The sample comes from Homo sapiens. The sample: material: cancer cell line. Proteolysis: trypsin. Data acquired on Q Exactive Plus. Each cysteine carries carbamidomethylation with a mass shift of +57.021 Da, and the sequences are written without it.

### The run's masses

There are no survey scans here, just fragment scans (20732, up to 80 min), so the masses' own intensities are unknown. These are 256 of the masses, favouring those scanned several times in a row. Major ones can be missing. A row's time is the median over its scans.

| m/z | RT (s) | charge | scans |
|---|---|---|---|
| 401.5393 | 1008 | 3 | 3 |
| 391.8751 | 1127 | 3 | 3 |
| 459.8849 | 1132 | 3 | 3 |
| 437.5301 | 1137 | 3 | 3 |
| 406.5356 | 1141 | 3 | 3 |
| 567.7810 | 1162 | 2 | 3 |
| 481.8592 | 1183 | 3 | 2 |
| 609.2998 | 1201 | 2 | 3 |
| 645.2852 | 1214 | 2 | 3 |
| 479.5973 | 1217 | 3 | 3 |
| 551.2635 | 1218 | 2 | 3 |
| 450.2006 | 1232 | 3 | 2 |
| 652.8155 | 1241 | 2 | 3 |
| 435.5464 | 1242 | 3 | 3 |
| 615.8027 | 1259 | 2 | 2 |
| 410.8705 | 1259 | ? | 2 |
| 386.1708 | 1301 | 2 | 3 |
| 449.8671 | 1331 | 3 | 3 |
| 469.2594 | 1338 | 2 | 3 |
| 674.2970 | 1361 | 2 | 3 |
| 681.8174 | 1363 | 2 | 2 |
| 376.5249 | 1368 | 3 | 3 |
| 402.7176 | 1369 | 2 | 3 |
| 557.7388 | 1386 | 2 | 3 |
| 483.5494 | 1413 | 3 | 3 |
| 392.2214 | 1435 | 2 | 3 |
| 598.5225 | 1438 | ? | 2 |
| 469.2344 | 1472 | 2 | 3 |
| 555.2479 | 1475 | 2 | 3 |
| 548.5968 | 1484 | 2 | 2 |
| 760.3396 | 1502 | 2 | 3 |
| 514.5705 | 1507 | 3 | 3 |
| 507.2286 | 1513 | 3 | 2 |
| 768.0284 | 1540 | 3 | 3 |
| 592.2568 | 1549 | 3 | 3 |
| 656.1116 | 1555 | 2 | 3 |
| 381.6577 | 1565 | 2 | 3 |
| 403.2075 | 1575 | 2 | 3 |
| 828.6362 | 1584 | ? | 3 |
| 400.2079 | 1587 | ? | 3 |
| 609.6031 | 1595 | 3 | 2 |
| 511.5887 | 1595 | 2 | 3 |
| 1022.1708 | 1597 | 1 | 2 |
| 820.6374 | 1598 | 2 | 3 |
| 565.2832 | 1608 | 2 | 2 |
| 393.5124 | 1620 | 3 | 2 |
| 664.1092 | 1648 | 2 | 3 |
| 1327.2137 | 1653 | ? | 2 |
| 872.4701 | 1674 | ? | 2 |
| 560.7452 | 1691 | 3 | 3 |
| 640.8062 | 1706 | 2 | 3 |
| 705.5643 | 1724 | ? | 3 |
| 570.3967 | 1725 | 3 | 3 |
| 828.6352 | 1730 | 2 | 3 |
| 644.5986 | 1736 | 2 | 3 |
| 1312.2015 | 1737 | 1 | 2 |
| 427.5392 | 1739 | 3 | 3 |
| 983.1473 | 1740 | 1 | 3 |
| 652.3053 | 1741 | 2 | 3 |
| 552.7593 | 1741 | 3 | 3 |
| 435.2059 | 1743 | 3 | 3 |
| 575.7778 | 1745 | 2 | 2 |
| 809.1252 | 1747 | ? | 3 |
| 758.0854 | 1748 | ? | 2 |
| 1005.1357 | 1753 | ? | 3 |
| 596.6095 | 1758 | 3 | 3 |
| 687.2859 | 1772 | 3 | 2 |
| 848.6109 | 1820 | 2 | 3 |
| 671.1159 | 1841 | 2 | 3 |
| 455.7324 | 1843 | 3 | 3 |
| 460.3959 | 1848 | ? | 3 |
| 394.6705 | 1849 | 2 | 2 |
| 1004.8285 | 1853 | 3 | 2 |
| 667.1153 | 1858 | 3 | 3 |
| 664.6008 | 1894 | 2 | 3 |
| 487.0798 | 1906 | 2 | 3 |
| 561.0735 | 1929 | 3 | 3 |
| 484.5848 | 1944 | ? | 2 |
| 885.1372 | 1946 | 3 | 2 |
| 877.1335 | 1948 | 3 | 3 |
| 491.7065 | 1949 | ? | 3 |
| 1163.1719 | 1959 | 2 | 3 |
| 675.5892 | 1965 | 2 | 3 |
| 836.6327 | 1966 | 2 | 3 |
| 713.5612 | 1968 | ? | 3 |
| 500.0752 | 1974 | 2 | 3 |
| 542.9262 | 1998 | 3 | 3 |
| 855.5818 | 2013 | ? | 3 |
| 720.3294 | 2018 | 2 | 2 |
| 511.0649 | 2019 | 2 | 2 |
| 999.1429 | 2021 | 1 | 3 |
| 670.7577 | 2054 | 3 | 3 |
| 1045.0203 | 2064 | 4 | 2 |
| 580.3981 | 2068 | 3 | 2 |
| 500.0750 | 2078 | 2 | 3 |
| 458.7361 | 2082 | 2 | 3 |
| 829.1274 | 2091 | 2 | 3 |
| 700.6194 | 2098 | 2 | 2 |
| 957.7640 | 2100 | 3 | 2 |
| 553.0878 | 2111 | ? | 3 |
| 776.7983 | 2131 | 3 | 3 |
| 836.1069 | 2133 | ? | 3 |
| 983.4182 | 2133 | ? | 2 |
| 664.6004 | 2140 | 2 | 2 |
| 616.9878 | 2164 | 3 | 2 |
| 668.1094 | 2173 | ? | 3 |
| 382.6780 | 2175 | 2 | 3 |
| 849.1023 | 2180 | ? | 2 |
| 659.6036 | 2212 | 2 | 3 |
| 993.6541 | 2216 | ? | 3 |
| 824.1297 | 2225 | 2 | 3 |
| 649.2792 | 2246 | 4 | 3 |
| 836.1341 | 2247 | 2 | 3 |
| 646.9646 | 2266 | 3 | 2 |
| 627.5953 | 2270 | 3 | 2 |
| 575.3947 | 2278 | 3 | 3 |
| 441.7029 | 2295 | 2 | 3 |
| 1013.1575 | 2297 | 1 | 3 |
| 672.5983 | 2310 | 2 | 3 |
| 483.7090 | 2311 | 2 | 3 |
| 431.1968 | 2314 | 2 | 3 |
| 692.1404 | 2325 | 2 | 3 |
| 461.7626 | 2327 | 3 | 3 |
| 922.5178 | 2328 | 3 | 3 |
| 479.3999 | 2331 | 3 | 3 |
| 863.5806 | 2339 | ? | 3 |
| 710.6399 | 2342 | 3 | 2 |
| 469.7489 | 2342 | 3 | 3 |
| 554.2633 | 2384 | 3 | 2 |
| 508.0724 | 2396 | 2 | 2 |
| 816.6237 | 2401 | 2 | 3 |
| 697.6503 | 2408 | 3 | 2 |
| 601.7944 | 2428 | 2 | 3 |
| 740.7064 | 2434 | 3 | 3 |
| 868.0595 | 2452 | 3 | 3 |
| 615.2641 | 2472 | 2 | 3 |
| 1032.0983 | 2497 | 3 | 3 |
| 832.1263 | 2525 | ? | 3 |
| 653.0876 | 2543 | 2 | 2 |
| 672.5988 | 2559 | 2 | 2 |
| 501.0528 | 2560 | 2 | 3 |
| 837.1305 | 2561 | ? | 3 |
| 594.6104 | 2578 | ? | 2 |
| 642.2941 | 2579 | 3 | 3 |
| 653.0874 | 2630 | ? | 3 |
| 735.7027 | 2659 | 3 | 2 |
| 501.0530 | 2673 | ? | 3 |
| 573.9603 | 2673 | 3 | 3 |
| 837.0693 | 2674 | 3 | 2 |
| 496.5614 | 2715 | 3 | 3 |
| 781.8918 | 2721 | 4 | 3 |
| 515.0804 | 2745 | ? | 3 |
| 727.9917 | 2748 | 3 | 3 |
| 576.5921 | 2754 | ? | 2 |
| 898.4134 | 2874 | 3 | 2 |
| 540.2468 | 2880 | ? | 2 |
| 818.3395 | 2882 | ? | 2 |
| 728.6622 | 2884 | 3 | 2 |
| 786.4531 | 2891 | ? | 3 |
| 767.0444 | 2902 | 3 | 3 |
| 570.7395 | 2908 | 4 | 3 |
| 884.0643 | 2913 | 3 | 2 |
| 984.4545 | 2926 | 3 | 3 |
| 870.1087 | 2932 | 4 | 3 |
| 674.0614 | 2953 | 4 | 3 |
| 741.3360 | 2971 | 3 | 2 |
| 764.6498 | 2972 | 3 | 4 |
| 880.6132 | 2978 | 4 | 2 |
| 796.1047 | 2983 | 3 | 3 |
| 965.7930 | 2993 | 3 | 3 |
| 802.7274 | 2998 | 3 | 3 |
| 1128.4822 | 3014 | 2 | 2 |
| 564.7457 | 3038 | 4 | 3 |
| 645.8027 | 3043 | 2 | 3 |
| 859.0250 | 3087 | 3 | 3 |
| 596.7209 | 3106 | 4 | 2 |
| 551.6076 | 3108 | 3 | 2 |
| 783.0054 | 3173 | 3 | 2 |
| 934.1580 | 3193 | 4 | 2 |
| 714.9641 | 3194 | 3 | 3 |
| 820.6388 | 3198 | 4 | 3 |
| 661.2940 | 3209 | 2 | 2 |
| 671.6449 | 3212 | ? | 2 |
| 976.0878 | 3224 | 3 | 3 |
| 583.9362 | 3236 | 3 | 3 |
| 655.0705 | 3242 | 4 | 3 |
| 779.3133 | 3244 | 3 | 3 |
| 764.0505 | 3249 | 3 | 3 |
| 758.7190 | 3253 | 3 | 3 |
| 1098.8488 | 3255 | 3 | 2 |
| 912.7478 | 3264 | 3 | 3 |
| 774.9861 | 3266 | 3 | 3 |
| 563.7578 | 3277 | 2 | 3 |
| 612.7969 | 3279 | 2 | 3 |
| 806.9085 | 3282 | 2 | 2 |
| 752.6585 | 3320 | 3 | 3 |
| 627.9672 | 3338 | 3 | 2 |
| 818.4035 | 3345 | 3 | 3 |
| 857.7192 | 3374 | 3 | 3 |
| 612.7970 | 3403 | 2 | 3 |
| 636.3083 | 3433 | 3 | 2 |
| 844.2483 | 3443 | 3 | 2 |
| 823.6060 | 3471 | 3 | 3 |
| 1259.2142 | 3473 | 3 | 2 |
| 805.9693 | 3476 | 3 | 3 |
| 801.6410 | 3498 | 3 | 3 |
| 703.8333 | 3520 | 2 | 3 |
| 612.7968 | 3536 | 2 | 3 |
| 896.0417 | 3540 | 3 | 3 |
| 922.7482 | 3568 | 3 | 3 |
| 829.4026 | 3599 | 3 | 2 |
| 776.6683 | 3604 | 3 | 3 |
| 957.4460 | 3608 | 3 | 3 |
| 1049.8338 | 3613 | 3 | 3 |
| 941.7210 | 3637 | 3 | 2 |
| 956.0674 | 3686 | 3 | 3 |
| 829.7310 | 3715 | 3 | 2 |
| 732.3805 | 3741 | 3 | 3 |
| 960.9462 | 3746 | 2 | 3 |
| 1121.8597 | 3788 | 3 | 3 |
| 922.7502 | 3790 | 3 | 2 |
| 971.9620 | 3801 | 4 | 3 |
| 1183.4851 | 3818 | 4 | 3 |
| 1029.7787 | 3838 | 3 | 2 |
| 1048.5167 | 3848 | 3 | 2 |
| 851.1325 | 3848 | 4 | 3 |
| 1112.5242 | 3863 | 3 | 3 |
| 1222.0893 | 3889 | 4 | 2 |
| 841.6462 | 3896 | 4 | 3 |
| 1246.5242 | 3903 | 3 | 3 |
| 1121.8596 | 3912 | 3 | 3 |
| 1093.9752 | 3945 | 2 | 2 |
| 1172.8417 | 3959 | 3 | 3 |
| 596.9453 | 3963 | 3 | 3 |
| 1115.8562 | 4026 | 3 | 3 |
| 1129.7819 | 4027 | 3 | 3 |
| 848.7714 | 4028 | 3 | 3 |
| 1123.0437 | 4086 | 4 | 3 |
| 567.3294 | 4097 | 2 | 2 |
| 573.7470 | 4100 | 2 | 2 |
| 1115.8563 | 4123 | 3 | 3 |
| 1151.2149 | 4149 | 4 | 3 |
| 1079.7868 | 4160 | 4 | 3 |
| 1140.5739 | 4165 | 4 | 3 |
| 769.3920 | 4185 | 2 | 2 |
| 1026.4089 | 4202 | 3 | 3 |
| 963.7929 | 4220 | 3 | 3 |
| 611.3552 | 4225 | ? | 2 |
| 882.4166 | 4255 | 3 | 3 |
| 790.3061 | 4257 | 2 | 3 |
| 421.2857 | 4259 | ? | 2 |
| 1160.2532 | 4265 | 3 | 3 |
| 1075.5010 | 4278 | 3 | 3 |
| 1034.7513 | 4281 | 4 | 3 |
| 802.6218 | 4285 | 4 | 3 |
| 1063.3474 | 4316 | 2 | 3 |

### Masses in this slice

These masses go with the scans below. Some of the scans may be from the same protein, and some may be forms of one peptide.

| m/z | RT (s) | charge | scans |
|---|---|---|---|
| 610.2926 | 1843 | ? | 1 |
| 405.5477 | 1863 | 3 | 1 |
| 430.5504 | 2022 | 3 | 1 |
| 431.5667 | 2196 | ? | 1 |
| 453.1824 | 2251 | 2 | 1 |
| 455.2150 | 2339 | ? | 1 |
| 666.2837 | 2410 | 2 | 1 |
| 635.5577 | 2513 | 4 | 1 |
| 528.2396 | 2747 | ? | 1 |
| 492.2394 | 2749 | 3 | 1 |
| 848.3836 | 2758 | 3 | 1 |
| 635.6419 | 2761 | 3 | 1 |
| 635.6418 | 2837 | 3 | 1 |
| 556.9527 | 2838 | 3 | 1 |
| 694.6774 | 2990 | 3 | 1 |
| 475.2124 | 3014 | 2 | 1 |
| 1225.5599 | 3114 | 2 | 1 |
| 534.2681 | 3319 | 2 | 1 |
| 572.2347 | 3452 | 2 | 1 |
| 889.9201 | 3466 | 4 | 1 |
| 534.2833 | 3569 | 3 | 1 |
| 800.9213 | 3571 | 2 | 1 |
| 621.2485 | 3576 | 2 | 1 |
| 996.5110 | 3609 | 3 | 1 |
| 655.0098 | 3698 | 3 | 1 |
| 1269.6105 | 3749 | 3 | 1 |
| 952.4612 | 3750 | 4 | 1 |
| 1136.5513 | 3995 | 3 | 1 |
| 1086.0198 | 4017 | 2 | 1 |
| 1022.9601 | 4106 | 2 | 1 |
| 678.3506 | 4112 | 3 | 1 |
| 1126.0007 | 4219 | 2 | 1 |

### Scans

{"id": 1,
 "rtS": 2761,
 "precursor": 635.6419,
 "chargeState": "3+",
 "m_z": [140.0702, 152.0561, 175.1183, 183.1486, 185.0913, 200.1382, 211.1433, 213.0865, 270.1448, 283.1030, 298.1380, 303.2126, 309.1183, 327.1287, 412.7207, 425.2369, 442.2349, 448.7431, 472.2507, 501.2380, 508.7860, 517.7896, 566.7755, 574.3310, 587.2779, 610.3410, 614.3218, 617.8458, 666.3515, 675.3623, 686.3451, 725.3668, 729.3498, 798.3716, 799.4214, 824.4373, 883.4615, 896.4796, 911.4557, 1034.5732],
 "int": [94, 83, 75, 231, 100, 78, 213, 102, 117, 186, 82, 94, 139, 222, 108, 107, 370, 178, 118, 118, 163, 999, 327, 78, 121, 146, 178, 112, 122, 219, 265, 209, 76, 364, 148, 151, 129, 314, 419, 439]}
Likeliest peptide: RETNLDS[Phospho]LPLVDTHSK
Assignment confidence: 99%
Peaks accounted for:
425.2369: internal PLVD
448.7431: y8++
472.2507: y4
501.2380: b4
587.2779: y5
614.3218: b5
686.3451: y6
729.3498: b6
798.3716: b7-H3PO4
799.4214: y7
896.4796: y8
911.4557: b8-H3PO4

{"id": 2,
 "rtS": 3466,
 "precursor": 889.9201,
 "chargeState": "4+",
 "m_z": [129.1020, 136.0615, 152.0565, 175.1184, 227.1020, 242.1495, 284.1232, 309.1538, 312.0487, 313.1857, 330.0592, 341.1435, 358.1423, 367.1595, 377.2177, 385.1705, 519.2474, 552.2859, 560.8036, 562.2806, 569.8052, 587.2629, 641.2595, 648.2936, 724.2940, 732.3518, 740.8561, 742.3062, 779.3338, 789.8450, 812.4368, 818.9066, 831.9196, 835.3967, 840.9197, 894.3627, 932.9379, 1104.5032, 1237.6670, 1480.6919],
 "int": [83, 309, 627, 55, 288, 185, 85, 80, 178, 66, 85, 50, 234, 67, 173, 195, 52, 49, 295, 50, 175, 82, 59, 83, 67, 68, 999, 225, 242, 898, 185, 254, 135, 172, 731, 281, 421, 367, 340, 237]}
Likeliest peptide: LQALKEEPQTVPEMPGETPPLS[Phospho]PIDMESQER
Assignment confidence: 90%
Peaks accounted for:
175.1184: y1
227.1020: internal EP
242.1495: b2
284.1232: internal PGE
313.1857: b3
358.1423: internal PEM
385.1705: internal PGET
519.2474: y4
560.8036: b10-H2O++
569.8052: b10++
587.2629: y10-H3PO4++
641.2595: internal PEMPGE
648.2936: y5
740.8561: y13-H3PO4++
779.3338: y6
789.8450: y13++
812.4368: b7
894.3627: y7
932.9379: y17-H3PO4++
1104.5032: y9
1237.6670: b11
1480.6919: y13-H3PO4

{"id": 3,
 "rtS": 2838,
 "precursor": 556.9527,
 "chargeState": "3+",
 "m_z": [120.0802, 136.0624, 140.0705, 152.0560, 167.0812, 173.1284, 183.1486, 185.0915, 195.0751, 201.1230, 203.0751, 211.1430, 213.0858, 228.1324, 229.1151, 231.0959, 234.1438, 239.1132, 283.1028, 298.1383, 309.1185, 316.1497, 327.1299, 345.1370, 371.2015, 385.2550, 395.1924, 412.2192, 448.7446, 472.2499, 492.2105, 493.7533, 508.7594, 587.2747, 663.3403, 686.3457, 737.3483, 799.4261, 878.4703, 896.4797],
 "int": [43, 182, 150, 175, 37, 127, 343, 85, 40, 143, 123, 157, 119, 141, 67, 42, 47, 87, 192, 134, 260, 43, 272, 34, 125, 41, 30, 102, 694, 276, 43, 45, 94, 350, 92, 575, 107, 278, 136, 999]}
Against scan 1, this peptide measures about 236.07 Da lighter. Recurring here: that scan's y4, y5, y6, y7, y8 and y8++.
Likeliest peptide: ETNLDSLPLVDTHSK
Assignment confidence: 99%
Peaks accounted for:
173.1284: internal SL-CO
183.1486: internal LP-CO
201.1230: internal SL
211.1430: internal LP
213.0858: b2-H2O
228.1324: internal NL
229.1151: internal LD
231.0959: b2
234.1438: y2
239.1132: internal TH
298.1383: internal LDS-H2O
316.1497: internal LDS
327.1299: b3-H2O
345.1370: b3
371.2015: y3
448.7446: y8++
472.2499: y4
587.2747: y5
663.3403: internal PLVDTH
686.3457: y6
799.4261: y7
878.4703: y8-H2O
896.4797: y8

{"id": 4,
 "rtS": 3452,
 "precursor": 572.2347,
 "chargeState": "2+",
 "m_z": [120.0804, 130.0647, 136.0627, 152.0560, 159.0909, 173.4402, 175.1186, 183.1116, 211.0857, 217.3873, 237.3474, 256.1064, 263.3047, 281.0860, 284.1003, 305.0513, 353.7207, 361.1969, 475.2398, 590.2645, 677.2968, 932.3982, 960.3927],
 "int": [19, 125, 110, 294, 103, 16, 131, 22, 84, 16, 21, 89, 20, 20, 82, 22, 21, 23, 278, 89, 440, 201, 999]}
Likeliest peptide: LS[Phospho]WSDNWR
Assignment confidence: 99%
Peaks accounted for:
159.0909: immonium W
175.1186: y1
183.1116: b2-H3PO4
281.0860: b2
361.1969: y2
475.2398: y3
590.2645: y4
677.2968: y5
932.3982: y7-H3PO4

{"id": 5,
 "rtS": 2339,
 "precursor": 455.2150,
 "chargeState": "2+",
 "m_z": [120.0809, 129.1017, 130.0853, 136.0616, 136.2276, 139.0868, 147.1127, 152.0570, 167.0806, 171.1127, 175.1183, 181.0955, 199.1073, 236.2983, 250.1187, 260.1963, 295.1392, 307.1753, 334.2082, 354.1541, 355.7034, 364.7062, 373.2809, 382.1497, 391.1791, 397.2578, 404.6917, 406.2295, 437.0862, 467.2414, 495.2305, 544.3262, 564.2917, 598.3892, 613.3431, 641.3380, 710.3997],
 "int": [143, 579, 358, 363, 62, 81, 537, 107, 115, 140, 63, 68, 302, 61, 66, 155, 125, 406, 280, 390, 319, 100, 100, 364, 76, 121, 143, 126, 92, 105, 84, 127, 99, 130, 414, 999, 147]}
Likeliest peptide: TPS[Phospho]FHIK
Assignment confidence: 99%
Peaks accounted for:
120.0809: immonium F
129.1017: y1-H2O
130.0853: y1-NH3
147.1127: y1
171.1127: a2
181.0955: b2-H2O
199.1073: b2
260.1963: y2
307.1753: y5-H3PO4++
355.7034: y6-H3PO4++
397.2578: y3
404.6917: y6++
406.2295: parent-H3PO4++
544.3262: y4
613.3431: y5-H3PO4
710.3997: y6-H3PO4

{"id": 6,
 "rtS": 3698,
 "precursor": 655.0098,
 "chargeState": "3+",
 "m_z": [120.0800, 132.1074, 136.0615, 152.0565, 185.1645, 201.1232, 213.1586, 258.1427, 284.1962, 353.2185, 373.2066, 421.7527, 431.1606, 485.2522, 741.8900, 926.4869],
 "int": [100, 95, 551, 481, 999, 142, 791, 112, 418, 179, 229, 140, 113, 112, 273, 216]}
Likeliest peptide: VLAVSLINEALDKGS[Phospho]PEK
Assignment confidence: 90%
Peaks accounted for:
185.1645: a2
201.1232: internal SL
213.1586: b2
258.1427: y2-H2O
284.1962: b3
373.2066: y3
741.8900: y14-H3PO4++
926.4869: y9-H3PO4

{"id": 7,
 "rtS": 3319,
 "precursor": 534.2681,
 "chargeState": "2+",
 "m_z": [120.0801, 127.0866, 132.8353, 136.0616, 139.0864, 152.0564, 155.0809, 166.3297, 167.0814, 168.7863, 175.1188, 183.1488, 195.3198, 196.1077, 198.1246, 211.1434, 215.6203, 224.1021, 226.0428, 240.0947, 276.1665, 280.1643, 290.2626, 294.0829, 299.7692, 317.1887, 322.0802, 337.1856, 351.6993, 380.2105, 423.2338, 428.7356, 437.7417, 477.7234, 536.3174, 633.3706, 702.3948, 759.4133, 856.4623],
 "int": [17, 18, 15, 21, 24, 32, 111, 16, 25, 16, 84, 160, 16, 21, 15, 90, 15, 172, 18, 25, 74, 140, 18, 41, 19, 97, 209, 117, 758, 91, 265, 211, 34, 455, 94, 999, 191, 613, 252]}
Likeliest peptide: LPGS[Phospho]PLFTR
Assignment confidence: 99%
Peaks accounted for:
120.0801: immonium F
127.0866: internal PG-CO
155.0809: internal PG
175.1188: y1
183.1488: a2
211.1434: b2
276.1665: y2
317.1887: y5++
322.0802: internal PGS[Phospho]
337.1856: b4-H3PO4
351.6993: y6-H3PO4++
380.2105: y7-H3PO4++
423.2338: y3
428.7356: y8-H3PO4++
477.7234: y8++
536.3174: y4
633.3706: y5
702.3948: y6-H3PO4
759.4133: y7-H3PO4
856.4623: y8-H3PO4

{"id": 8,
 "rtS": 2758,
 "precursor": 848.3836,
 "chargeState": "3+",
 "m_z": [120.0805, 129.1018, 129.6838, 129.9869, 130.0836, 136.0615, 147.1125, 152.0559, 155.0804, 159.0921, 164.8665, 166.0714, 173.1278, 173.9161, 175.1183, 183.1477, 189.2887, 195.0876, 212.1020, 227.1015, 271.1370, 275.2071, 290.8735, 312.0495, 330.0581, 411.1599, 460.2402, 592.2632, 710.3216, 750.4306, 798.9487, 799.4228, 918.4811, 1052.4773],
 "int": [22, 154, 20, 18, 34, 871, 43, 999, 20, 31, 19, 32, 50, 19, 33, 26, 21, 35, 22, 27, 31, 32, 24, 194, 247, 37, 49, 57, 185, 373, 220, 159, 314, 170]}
Likeliest peptide: HGTDLWIDNMSSAVPNHS[Phospho]PEKK
Assignment confidence: 90%
Peaks accounted for:
129.1018: y1-H2O
147.1125: y1
159.0921: immonium W
195.0876: b2
275.2071: y2
411.1599: b4
592.2632: b10++
710.3216: b6
918.4811: y8-H3PO4
1052.4773: b9

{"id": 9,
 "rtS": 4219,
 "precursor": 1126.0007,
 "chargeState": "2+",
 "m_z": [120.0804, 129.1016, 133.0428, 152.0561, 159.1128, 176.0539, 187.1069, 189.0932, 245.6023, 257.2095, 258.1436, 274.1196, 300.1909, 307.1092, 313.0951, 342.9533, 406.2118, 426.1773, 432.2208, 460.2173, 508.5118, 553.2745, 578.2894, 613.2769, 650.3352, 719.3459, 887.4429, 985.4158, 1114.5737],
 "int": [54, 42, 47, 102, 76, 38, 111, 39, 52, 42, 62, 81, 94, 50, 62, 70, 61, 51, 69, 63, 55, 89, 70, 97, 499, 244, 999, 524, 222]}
Likeliest peptide: SVLCST[Phospho]PTINIPAS[Phospho]PFMQK
Assignment confidence: 70%
Not ruled out: SVLCS[Phospho]TPTINIPAS[Phospho]PFMQK - 25%
Localization is not certain.
Peaks accounted for, assuming the first:
120.0804: immonium F
129.1016: y1-H2O
133.0428: immonium C(cam)
159.1128: a2
187.1069: b2
258.1436: y2-NH3
274.1196: internal LC
300.1909: b3
406.2118: y3
460.2173: b4
553.2745: y4
650.3352: y5
719.3459: y6-H3PO4
887.4429: y8-H3PO4
985.4158: y8
1114.5737: y10-H3PO4

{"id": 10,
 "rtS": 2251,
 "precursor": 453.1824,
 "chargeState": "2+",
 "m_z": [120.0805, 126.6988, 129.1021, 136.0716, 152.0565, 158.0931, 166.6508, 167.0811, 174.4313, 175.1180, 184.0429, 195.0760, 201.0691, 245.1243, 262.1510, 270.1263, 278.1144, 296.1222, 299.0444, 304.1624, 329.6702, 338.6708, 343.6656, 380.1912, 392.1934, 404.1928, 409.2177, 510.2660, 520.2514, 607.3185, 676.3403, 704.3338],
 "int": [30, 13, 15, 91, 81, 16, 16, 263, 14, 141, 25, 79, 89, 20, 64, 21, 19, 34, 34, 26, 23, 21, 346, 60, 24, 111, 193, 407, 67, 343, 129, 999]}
Likeliest peptide: MS[Phospho]PTFSR
Assignment confidence: 99%
Peaks accounted for:
120.0805: immonium F
158.0931: y1-NH3
175.1180: y1
201.0691: b2-H3PO4
245.1243: y2-NH3
262.1510: y2
299.0444: b2
304.1624: y5++
338.6708: y6-H3PO4++
392.1934: y3-NH3
404.1928: parent-H3PO4++
409.2177: y3
510.2660: y4
607.3185: y5
676.3403: y6-H3PO4

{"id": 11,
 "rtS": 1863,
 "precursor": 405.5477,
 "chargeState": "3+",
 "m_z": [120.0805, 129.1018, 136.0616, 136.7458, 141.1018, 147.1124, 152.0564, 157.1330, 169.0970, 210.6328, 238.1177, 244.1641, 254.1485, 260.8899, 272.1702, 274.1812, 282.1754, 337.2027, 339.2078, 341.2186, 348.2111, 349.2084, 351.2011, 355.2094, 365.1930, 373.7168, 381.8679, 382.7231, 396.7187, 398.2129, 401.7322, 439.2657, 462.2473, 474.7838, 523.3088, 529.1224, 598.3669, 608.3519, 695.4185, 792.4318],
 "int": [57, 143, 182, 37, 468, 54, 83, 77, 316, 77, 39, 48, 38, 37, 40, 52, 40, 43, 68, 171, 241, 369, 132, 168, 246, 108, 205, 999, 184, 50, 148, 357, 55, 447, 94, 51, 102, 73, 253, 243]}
Likeliest peptide: APALS[Phospho]PTRPPK
Assignment confidence: 99%
Peaks accounted for:
129.1018: y1-H2O
141.1018: a2
147.1124: y1
169.0970: b2
244.1641: y2
339.2078: y6-H2O++
341.2186: y3
348.2111: y6++
355.2094: internal PTR
381.8679: y10+++
382.7231: y7-H3PO4++
439.2657: y8-H3PO4++
474.7838: y9-H3PO4++
523.3088: y10-H3PO4++
598.3669: y5
695.4185: y6

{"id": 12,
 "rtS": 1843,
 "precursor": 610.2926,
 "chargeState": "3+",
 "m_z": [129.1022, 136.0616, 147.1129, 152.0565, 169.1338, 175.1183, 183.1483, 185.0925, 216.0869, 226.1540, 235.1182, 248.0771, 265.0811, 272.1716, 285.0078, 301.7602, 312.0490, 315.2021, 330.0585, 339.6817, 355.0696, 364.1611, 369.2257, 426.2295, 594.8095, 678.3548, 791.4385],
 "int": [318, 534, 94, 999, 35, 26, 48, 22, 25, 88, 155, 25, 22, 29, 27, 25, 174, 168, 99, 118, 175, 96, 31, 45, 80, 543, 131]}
Likeliest peptide: ANS[Phospho]KSEGSPVLPHEPAK via the M+1 peak
Assignment confidence: 85%
Peaks accounted for:
129.1022: y1-H2O
147.1129: y1
315.2021: y3
339.6817: y6++
364.1611: internal PHE
426.2295: y4-H2O
678.3548: y6
791.4385: y7

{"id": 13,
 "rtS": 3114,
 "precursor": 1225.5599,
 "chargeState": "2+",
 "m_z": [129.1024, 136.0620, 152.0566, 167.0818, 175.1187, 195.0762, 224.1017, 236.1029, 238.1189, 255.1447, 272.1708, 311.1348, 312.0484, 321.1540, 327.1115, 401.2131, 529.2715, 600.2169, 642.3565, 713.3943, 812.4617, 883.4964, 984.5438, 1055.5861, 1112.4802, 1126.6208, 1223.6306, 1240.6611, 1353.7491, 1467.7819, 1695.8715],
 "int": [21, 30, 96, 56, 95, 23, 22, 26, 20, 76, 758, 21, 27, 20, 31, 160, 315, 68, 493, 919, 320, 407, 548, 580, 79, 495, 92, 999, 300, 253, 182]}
Likeliest peptide: ASTAS[Phospho]PCNNNINAATAVALQEPR
Assignment confidence: 85%
Not ruled out: AST[Phospho]ASPCNNNINAATAVALQEPR - 5%
Localization is not certain.
Peaks accounted for, assuming the first:
175.1187: y1
255.1447: y2-NH3
272.1708: y2
401.2131: y3
529.2715: y4
600.2169: internal PCNNN
642.3565: y5
713.3943: y6
812.4617: y7
883.4964: y8
984.5438: y9
1055.5861: y10
1112.4802: b11-H3PO4
1126.6208: y11
1223.6306: y12-NH3
1240.6611: y12
1353.7491: y13
1467.7819: y14
1695.8715: y16

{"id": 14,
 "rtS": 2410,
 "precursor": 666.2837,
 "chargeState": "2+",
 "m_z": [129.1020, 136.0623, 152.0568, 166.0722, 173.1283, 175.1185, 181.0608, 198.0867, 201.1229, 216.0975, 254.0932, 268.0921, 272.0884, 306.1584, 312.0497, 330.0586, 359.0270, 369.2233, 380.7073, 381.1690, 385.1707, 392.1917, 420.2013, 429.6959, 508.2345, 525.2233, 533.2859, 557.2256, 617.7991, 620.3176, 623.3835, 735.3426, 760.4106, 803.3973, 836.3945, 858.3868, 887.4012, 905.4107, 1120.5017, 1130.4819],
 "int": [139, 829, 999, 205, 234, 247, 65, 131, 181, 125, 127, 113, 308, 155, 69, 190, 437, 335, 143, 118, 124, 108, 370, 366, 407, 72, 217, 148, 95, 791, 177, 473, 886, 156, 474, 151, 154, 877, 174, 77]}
Likeliest peptide: LSQS[Phospho]TDSLNMR
Assignment confidence: 98%
Peaks accounted for:
173.1283: a2
175.1185: y1
201.1229: b2
306.1584: y2
420.2013: y3
533.2859: y4
557.2256: y9-H2O++
620.3176: y5
735.3426: y6
836.3945: y7
905.4107: y8-H3PO4
1120.5017: y10-H3PO4

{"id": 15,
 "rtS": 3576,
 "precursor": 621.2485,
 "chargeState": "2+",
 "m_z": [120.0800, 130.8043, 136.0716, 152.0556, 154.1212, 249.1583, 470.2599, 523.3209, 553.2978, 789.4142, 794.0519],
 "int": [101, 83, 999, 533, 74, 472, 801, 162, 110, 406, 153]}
Likeliest peptide: YLS[Phospho]FT[Phospho]PPEK
Assignment confidence: 85%
Peaks accounted for:
120.0800: immonium F
249.1583: a2
470.2599: y4
553.2978: y5-H3PO4

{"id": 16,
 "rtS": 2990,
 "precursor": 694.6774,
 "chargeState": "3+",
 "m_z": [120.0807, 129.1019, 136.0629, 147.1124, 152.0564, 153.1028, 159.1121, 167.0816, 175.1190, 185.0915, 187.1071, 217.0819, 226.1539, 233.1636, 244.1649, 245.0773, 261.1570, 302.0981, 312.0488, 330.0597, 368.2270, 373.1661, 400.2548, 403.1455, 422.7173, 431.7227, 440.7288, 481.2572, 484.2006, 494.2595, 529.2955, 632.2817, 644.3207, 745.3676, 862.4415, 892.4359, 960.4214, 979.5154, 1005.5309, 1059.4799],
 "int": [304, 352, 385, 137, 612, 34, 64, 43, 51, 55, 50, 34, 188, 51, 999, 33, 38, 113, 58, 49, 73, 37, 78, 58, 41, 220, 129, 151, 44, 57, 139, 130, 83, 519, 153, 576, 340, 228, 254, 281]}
Likeliest peptide: KVAS[Phospho]PSPSGSVLFTDEGVPK
Assignment confidence: 75%
Not ruled out: KVASPS[Phospho]PSGSVLFTDEGVPK - 20%
Localization is not certain.
Peaks accounted for, assuming the first:
120.0807: immonium F
129.1019: y1-H2O
147.1124: y1
159.1121: internal SV-CO
167.0816: internal PS-H2O
185.0915: internal PS
187.1071: internal SV
217.0819: internal TD
226.1539: y2-H2O
233.1636: internal LF-CO
244.1649: y2
245.0773: internal DE
261.1570: internal LF
302.0981: internal DEG
368.2270: b4-H3PO4
400.2548: y4
403.1455: internal TDEG
440.7288: b10-H3PO4++
494.2595: y9-H2O++
529.2955: y5
632.2817: b6-H2O
644.3207: y6
745.3676: y7
892.4359: y8
960.4214: b10-H2O
979.5154: b11-H3PO4
1005.5309: y9
1059.4799: b11-H2O

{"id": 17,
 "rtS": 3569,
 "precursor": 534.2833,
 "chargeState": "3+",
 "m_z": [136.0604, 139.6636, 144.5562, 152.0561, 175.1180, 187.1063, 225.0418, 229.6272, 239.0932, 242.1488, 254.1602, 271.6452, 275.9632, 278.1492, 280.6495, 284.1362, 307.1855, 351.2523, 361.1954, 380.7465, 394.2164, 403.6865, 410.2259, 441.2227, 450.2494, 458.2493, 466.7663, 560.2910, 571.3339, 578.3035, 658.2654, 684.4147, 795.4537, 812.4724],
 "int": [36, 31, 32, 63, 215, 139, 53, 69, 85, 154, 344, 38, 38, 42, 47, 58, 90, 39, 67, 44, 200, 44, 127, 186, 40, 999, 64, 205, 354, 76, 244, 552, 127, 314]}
Likeliest peptide: RPAS[Phospho]PSLQLLPWR
Assignment confidence: 98%
Peaks accounted for:
175.1180: y1
229.6272: y3++
242.1488: internal LQ
254.1602: b2
284.1362: internal PW
307.1855: b3-H2O
361.1954: y2
394.2164: b4-H3PO4
410.2259: b8-H3PO4++
441.2227: y3-NH3
458.2493: y3
466.7663: b9-H3PO4++
571.3339: y4
578.3035: b6-H3PO4
658.2654: b6-H2O
684.4147: y5
795.4537: y6-NH3
812.4724: y6

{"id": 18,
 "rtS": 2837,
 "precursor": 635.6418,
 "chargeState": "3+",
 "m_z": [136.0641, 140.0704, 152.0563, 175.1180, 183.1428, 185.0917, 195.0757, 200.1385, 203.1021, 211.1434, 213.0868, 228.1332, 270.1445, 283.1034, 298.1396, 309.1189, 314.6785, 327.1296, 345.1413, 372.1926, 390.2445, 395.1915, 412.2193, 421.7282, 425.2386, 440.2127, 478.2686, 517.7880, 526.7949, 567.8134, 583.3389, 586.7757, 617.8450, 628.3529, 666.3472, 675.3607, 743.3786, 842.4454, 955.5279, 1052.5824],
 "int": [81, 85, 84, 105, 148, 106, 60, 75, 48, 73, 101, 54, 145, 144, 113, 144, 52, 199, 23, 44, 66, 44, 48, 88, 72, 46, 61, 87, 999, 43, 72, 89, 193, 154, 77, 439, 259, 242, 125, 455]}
Likeliest peptide: ETNLDS[Phospho]LPLVDTHSKR
Assignment confidence: 99%
Peaks accounted for:
175.1180: y1
200.1385: internal NL-CO
203.1021: a2
211.1434: internal LP
213.0868: b2-H2O
228.1332: internal NL
314.6785: y5++
327.1296: b3-H2O
345.1413: b3
372.1926: y6++
390.2445: y3
421.7282: y7++
425.2386: internal PLVD
440.2127: b4-H2O
478.2686: y8++
517.7880: y9-H2O++
526.7949: y9++
583.3389: y10++
617.8450: y11-H3PO4++
628.3529: y5
675.3607: y12-H3PO4++
743.3786: y6
842.4454: y7
955.5279: y8
1052.5824: y9

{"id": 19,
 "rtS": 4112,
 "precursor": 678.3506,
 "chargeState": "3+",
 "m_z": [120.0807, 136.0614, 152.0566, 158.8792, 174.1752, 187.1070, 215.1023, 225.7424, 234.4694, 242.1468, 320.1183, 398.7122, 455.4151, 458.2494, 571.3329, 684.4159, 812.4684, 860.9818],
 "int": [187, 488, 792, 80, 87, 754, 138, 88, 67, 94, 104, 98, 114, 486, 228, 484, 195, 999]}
Against scan 17, this peptide measures about 432.20 Da heavier. Recurring here: scan 17's y3, y4, y5 and y6.
Likeliest peptide: DVFARPAS[Phospho]PSLQLLPWR
Assignment confidence: 80%
Not ruled out: DVFARPASPS[Phospho]LQLLPWR - 5%
Localization is not certain.
Peaks accounted for, assuming the first:
120.0807: immonium F
187.1070: a2
215.1023: b2
242.1468: internal LQ
458.2494: y3
571.3329: y4
684.4159: y5
812.4684: y6
860.9818: y15-H3PO4++

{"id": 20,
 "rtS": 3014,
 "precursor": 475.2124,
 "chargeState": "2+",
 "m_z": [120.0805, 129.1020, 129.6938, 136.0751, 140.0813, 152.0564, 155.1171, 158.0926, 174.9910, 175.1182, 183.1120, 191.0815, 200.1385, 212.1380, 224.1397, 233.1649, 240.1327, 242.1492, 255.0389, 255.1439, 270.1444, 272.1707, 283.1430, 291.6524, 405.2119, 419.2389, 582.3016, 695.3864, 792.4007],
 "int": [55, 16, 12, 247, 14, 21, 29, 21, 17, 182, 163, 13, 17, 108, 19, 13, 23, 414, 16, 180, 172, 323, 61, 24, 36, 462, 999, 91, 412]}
Likeliest peptide: SS[Phospho]LYFPR
Assignment confidence: 65%
Not ruled out: S[Phospho]SLYFPR - 35%
Localization is not certain.
Peaks accounted for, assuming the first:
120.0805: immonium F
136.0751: immonium Y
158.0926: y1-NH3
175.1182: y1
255.0389: b2
255.1439: y2-NH3
270.1444: b3-H3PO4
272.1707: y2
283.1430: y4-NH3++
291.6524: y4++
419.2389: y3
582.3016: y4
695.3864: y5

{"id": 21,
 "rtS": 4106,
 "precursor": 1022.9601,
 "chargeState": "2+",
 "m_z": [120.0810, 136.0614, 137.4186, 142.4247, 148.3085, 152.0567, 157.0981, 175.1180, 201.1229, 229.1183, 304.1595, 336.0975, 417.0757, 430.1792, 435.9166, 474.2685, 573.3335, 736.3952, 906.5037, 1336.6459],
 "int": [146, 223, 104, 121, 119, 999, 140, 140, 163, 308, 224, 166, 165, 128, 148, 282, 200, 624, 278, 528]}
Likeliest peptide: DLVDS[Phospho]VDDAEGLYVAVER
Assignment confidence: 90%
Peaks accounted for:
175.1180: y1
201.1229: a2
229.1183: b2
304.1595: y2
474.2685: y4
573.3335: y5
736.3952: y6
906.5037: y8
1336.6459: y12

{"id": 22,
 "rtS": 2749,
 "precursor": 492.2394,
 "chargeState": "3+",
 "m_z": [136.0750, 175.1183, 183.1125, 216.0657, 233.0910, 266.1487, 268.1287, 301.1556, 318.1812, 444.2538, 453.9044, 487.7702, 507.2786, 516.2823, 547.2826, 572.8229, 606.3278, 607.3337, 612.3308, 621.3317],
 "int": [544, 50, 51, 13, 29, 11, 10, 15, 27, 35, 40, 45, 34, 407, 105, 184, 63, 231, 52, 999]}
Likeliest peptide: YS[Phospho]LGSALRPSTSR
Assignment confidence: 99%
Peaks accounted for:
136.0750: immonium Y
175.1183: y1
233.0910: b2-H3PO4
444.2538: y8++
487.7702: y9++
507.2786: y10-H2O++
516.2823: y10++
547.2826: y5
572.8229: y11++
607.3337: y12-H3PO4++

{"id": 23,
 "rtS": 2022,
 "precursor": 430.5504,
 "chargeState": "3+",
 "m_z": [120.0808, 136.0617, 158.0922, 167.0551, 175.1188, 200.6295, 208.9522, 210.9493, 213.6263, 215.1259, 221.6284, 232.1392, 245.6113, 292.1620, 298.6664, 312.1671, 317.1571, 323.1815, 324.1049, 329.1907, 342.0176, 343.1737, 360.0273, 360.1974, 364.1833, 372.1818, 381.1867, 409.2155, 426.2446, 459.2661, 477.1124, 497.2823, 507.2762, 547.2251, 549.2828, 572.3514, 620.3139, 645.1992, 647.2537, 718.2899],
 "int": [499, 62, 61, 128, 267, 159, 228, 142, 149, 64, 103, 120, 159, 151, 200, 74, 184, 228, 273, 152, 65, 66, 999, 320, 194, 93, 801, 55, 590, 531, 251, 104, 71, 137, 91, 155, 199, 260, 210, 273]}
Likeliest peptide: RS[Phospho]PPEALVQGR
Assignment confidence: 99%
Peaks accounted for:
158.0922: y1-NH3
175.1188: y1
232.1392: y2
323.1815: b3-H3PO4
324.1049: b2
343.1737: y3-NH3
360.1974: y3
426.2446: y8-H2O++
459.2661: y4
549.2828: b5-H3PO4
572.3514: y5
620.3139: b6-H3PO4
647.2537: b5
718.2899: b6

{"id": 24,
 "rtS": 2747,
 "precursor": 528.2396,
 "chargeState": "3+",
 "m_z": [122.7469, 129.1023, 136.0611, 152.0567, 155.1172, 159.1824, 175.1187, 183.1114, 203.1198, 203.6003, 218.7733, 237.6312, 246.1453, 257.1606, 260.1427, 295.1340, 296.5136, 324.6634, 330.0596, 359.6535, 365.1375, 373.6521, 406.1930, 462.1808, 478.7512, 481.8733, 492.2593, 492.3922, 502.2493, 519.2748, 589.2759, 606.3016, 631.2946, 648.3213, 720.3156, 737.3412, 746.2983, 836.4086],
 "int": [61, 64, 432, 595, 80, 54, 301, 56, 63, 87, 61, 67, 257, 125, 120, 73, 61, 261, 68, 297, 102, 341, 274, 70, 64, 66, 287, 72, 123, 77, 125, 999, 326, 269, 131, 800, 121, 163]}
Likeliest peptide: IKTSST[Phospho]KS[Phospho]AICAR
Assignment confidence: 15%
Not ruled out: IKTSS[Phospho]TKS[Phospho]AICAR - 15%; IKTS[Phospho]STKS[Phospho]AICAR - 15%; IKT[Phospho]SSTKS[Phospho]AICAR - 10%
Localization is not certain.
Peaks accounted for, assuming the first:
175.1187: y1
203.6003: y3++
260.1427: y4++
406.1930: y3
502.2493: y4-NH3
519.2748: y4
589.2759: b10++

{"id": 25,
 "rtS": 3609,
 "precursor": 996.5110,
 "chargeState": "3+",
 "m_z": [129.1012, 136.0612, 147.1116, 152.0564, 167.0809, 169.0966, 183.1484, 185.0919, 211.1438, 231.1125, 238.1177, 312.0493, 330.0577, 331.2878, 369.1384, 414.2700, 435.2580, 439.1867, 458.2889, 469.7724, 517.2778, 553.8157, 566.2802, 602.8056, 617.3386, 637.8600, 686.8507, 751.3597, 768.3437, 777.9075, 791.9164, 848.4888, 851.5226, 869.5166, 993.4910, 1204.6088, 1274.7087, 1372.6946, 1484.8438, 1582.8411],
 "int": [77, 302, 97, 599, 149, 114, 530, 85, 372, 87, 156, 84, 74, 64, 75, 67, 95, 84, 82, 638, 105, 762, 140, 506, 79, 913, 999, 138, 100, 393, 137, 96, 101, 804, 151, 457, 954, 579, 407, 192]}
Likeliest peptide: DSPSAGGPVGQLEPIPIPAPAS[Phospho]PGTRPTLK
Assignment confidence: 90%
Peaks accounted for:
129.1012: y1-H2O
147.1116: y1
167.0809: internal SP-H2O
169.0966: internal PA
183.1484: internal PI-CO
185.0919: internal SP
211.1438: internal PI
369.1384: b4-H2O
435.2580: y8++
458.2889: y4
469.7724: y9-H3PO4++
553.8157: y11-H3PO4++
602.8056: y11++
637.8600: y13-H3PO4++
686.8507: y13++
768.3437: b9
791.9164: y15++
851.5226: y8-H2O
869.5166: y8
1204.6088: y11
1274.7087: y13-H3PO4
1372.6946: y13
1484.8438: y15-H3PO4
1582.8411: y15

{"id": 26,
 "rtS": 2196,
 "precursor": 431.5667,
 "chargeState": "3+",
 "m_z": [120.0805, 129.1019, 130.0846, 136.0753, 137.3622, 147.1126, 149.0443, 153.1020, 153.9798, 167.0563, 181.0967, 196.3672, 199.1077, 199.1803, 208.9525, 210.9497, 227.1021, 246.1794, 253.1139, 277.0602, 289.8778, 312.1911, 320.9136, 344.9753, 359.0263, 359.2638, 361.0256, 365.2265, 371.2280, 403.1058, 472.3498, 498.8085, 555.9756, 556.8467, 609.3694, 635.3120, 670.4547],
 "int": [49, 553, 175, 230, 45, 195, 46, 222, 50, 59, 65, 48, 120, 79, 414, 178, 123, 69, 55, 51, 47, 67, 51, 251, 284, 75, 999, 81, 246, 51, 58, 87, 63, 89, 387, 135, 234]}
Likeliest peptide: TPES[Phospho]KPTILVK
Assignment confidence: 85%
Not ruled out: T[Phospho]PESKPTILVK - 10%
Localization is not certain.
Peaks accounted for, assuming the first:
129.1019: y1-H2O
130.0846: y1-NH3
147.1126: y1
181.0967: b2-H2O
199.1077: b2
246.1794: y2
359.2638: y3
472.3498: y4
498.8085: y9-H3PO4++
670.4547: y6

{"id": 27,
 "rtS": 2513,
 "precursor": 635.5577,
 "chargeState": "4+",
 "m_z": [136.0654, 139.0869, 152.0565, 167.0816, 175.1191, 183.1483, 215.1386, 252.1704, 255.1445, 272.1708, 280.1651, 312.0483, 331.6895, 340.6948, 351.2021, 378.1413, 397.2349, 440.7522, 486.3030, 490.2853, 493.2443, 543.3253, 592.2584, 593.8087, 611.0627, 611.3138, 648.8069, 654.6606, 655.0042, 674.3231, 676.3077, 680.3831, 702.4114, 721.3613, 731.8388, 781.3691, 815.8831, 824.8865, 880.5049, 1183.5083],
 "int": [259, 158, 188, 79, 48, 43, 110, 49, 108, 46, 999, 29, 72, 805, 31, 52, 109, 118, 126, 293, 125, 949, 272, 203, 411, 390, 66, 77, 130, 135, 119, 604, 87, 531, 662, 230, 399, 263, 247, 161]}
Likeliest peptide: S[Phospho]PLAEHRPDAYQDVSIHGTLPR
Assignment confidence: 99%
Peaks accounted for:
167.0816: b2-H3PO4
175.1191: y1
215.1386: internal TL
255.1445: y2-NH3
272.1708: y2
280.1651: b3-H3PO4
331.6895: y6-H2O++
340.6948: y6++
351.2021: b4-H3PO4
378.1413: b3
397.2349: y7++
440.7522: y8++
486.3030: y4
490.2853: y9++
493.2443: b9-H3PO4++
543.3253: y5
593.8087: y21++++
611.0627: parent-H3PO4++++
611.3138: parent-H3PO4++++ 13C
674.3231: b12-H3PO4++
680.3831: y6
721.3613: y19+++
731.8388: b13-H3PO4++
781.3691: b14-H3PO4++
824.8865: b15-H3PO4++
880.5049: y8

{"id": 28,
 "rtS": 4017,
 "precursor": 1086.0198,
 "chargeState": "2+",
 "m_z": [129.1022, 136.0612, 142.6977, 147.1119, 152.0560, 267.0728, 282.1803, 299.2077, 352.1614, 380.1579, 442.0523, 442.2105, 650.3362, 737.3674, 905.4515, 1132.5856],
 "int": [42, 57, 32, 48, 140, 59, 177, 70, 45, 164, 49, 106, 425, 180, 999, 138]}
Likeliest peptide: S[Phospho]VLCSTPTINIPASPFMQK
Assignment confidence: 90%
Peaks accounted for:
129.1022: y1-H2O
147.1119: y1
267.0728: b2
282.1803: b3-H3PO4
352.1614: a3
380.1579: b3
442.2105: b4-H3PO4
650.3362: y5
737.3674: y6
905.4515: y8
1132.5856: y10

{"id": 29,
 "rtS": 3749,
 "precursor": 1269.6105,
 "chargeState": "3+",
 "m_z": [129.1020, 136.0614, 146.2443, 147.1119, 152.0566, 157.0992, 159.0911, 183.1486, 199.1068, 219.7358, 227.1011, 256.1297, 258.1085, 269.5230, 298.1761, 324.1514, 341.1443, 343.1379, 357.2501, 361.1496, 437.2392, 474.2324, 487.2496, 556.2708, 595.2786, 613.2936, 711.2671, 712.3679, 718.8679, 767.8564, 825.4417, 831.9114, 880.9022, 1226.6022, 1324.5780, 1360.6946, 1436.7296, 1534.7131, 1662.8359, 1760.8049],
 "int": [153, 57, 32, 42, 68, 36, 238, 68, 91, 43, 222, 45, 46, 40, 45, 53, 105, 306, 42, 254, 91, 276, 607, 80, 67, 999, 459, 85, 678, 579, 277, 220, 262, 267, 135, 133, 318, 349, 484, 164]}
Likeliest peptide: SSWLMTSKPSALAQETSLGAPEPLSGEQLVGS[Phospho]PQDK
Assignment confidence: 90%
Peaks accounted for:
129.1020: y1-H2O
147.1119: y1
159.0911: immonium W
199.1068: internal PE-CO
227.1011: internal PE
256.1297: internal PSA
258.1085: internal QE
298.1761: internal PLS
341.1443: internal PQD
343.1379: b3-H2O
361.1496: b3
437.2392: internal PEPL
474.2324: b4
487.2496: y4
556.2708: y5-H3PO4
613.2936: y6-H3PO4
711.2671: y6
712.3679: y7-H3PO4
718.8679: y14-H3PO4++
767.8564: y14++
825.4417: y8-H3PO4
831.9114: y16-H3PO4++
880.9022: y16++
1226.6022: y12-H3PO4
1324.5780: y12
1360.6946: b13
1436.7296: y14-H3PO4
1534.7131: y14
1662.8359: y16-H3PO4
1760.8049: y16

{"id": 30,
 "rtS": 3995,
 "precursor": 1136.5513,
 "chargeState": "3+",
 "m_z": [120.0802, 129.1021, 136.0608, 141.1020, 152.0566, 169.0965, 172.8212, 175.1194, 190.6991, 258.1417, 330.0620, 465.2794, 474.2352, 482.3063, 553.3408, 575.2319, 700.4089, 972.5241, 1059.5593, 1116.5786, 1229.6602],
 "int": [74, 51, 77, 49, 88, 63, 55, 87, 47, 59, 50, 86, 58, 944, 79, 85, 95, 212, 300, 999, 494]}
Likeliest peptide: GPS[Phospho]PRPPATAYDAPASAFGSSLLGSGGSAFAPPLR
Assignment confidence: 80%
Peaks accounted for:
120.0802: immonium F
141.1020: internal PA-CO
169.0965: internal PA
175.1194: y1
258.1417: internal LGS
465.2794: y4-NH3
474.2352: internal PASAF
482.3063: y4
553.3408: y5
575.2319: b5
700.4089: y6
972.5241: y10
1059.5593: y11
1116.5786: y12
1229.6602: y13

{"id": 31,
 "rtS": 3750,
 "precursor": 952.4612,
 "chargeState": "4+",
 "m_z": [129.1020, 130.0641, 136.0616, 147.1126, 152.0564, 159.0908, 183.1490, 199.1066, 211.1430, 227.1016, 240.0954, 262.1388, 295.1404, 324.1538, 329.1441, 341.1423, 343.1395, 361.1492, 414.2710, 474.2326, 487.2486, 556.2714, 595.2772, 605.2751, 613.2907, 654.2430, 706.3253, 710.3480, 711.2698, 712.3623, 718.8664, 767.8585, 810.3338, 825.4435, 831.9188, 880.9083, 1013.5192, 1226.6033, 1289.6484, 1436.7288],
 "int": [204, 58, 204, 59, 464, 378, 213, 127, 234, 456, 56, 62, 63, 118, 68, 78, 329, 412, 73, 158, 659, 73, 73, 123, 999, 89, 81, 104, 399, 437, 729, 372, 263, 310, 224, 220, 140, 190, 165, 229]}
Same neutral mass as scan 29, in a different charge state and at about the same time. The peaks in common include that scan's b3, b4, y1, y4, y6, y14++ and y16++.
Likeliest peptide: SSWLMTSKPSALAQETSLGAPEPLSGEQLVGS[Phospho]PQDK
Assignment confidence: 90%
Peaks accounted for:
129.1020: y1-H2O
147.1126: y1
159.0908: immonium W
183.1490: internal PL-CO
199.1066: internal PE-CO
211.1430: internal PL
227.1016: internal PE
262.1388: y2
324.1538: internal PEP
329.1441: internal AQE
341.1423: internal PQD
343.1395: b3-H2O
361.1492: b3
474.2326: b4
487.2486: y4
556.2714: y5-H3PO4
605.2751: b5
613.2907: y6-H3PO4
654.2430: y5
706.3253: b6
711.2698: y6
712.3623: y7-H3PO4
718.8664: y14-H3PO4++
767.8585: y14++
810.3338: y7
825.4435: y8-H3PO4
831.9188: y16-H3PO4++
880.9083: y16++
1226.6033: y12-H3PO4
1289.6484: b12
1436.7288: y14-H3PO4

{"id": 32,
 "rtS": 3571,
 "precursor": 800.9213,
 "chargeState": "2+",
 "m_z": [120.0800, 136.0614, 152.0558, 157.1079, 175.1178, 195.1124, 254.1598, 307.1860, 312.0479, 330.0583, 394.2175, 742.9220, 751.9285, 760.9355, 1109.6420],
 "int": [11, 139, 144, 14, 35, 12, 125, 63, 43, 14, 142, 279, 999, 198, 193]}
Likeliest peptide: RPAS[Phospho]PSLQLLPWR
Assignment confidence: 75%
Peaks accounted for:
157.1079: y1-H2O
175.1178: y1
254.1598: b2
307.1860: b3-H2O
394.2175: b4-H3PO4
751.9285: parent-H3PO4++
1109.6420: y9

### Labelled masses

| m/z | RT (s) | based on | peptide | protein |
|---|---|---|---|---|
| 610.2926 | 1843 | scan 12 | ANS[Phospho]KSEGSPVLPHEPAK via the M+1 peak | TNIK |
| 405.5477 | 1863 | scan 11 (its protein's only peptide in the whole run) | APALS[Phospho]PTRPPK | SORBS2 (or a close relative) (rests on one peptide) |
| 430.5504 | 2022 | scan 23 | RS[Phospho]PPEALVQGR | LIMA1 |
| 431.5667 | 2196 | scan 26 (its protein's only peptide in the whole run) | TPES[Phospho]KPTILVK (site uncertain) | RRP15 (rests on one peptide) |
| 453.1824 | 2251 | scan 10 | MS[Phospho]PTFSR | ABLIM3 |
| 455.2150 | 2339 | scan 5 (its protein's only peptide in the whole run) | TPS[Phospho]FHIK | OPHN1 (rests on one peptide) |
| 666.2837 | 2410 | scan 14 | LSQS[Phospho]TDSLNMR | ARHGEF2 |
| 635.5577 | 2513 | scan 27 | S[Phospho]PLAEHRPDAYQDVSIHGTLPR | BCAR3 |
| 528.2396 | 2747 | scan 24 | IKTSST[Phospho]KS[Phospho]AICAR (only a guess) | ERCC6L, if the peptide is right |
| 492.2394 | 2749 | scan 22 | YS[Phospho]LGSALRPSTSR | VIM |
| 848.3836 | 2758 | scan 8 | HGTDLWIDNMSSAVPNHS[Phospho]PEKK | ARFGAP2 |
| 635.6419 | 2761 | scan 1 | RETNLDS[Phospho]LPLVDTHSK | VIM |
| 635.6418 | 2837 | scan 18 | ETNLDS[Phospho]LPLVDTHSKR | VIM |
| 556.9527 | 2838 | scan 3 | ETNLDSLPLVDTHSK | VIM |
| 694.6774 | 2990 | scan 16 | KVAS[Phospho]PSPSGSVLFTDEGVPK (site uncertain) | NDUFV3 |
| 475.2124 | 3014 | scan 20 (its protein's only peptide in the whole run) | SS[Phospho]LYFPR (site uncertain) | FCHSD2 (rests on one peptide) |
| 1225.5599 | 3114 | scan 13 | ASTAS[Phospho]PCNNNINAATAVALQEPR (site uncertain) | LARP4 |
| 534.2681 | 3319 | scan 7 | LPGS[Phospho]PLFTR | PPP1R13L |
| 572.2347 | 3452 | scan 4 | LS[Phospho]WSDNWR | NT5C |
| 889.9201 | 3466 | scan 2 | LQALKEEPQTVPEMPGETPPLS[Phospho]PIDMESQER | JUN |
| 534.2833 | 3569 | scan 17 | RPAS[Phospho]PSLQLLPWR | PPP1R13L |
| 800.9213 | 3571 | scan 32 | RPAS[Phospho]PSLQLLPWR (uncertain) | PPP1R13L, if the peptide is right |
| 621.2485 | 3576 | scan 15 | YLS[Phospho]FT[Phospho]PPEK | PAK2 |
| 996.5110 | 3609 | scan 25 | DSPSAGGPVGQLEPIPIPAPAS[Phospho]PGTRPTLK | ARHGEF17 |
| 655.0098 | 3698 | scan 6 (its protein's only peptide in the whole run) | VLAVSLINEALDKGS[Phospho]PEK | IQGAP3 (rests on one peptide) |
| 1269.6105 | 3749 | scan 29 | SSWLMTSKPSALAQETSLGAPEPLSGEQLVGS[Phospho]PQDK | ERCC6L |
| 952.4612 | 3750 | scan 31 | SSWLMTSKPSALAQETSLGAPEPLSGEQLVGS[Phospho]PQDK | ERCC6L |
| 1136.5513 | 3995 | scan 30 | GPS[Phospho]PRPPATAYDAPASAFGSSLLGSGGSAFAPPLR (uncertain) | PPP1R13L, if the peptide is right |
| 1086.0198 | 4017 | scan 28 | S[Phospho]VLCSTPTINIPASPFMQK | PBK |
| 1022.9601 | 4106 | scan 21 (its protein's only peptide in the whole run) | DLVDS[Phospho]VDDAEGLYVAVER | ATG14 (rests on one peptide) |
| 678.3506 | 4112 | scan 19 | DVFARPAS[Phospho]PSLQLLPWR (site uncertain) | PPP1R13L |
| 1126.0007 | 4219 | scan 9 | SVLCST[Phospho]PTINIPAS[Phospho]PFMQK (site uncertain) | PBK |

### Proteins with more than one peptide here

- Scans 1, 3, 18 and 22: 4 peptides of Vimentin (VIM, P08670). These scans cover residues 38-50 and 424-440 of its 466 residues.
- Scans 7, 17 and 19: 3 peptides of RelA-associated inhibitor (PPP1R13L, Q8WUF5). These scans cover residues 273-289 and 392-400 of its 828 residues. Scans 30 and 32 may belong here too.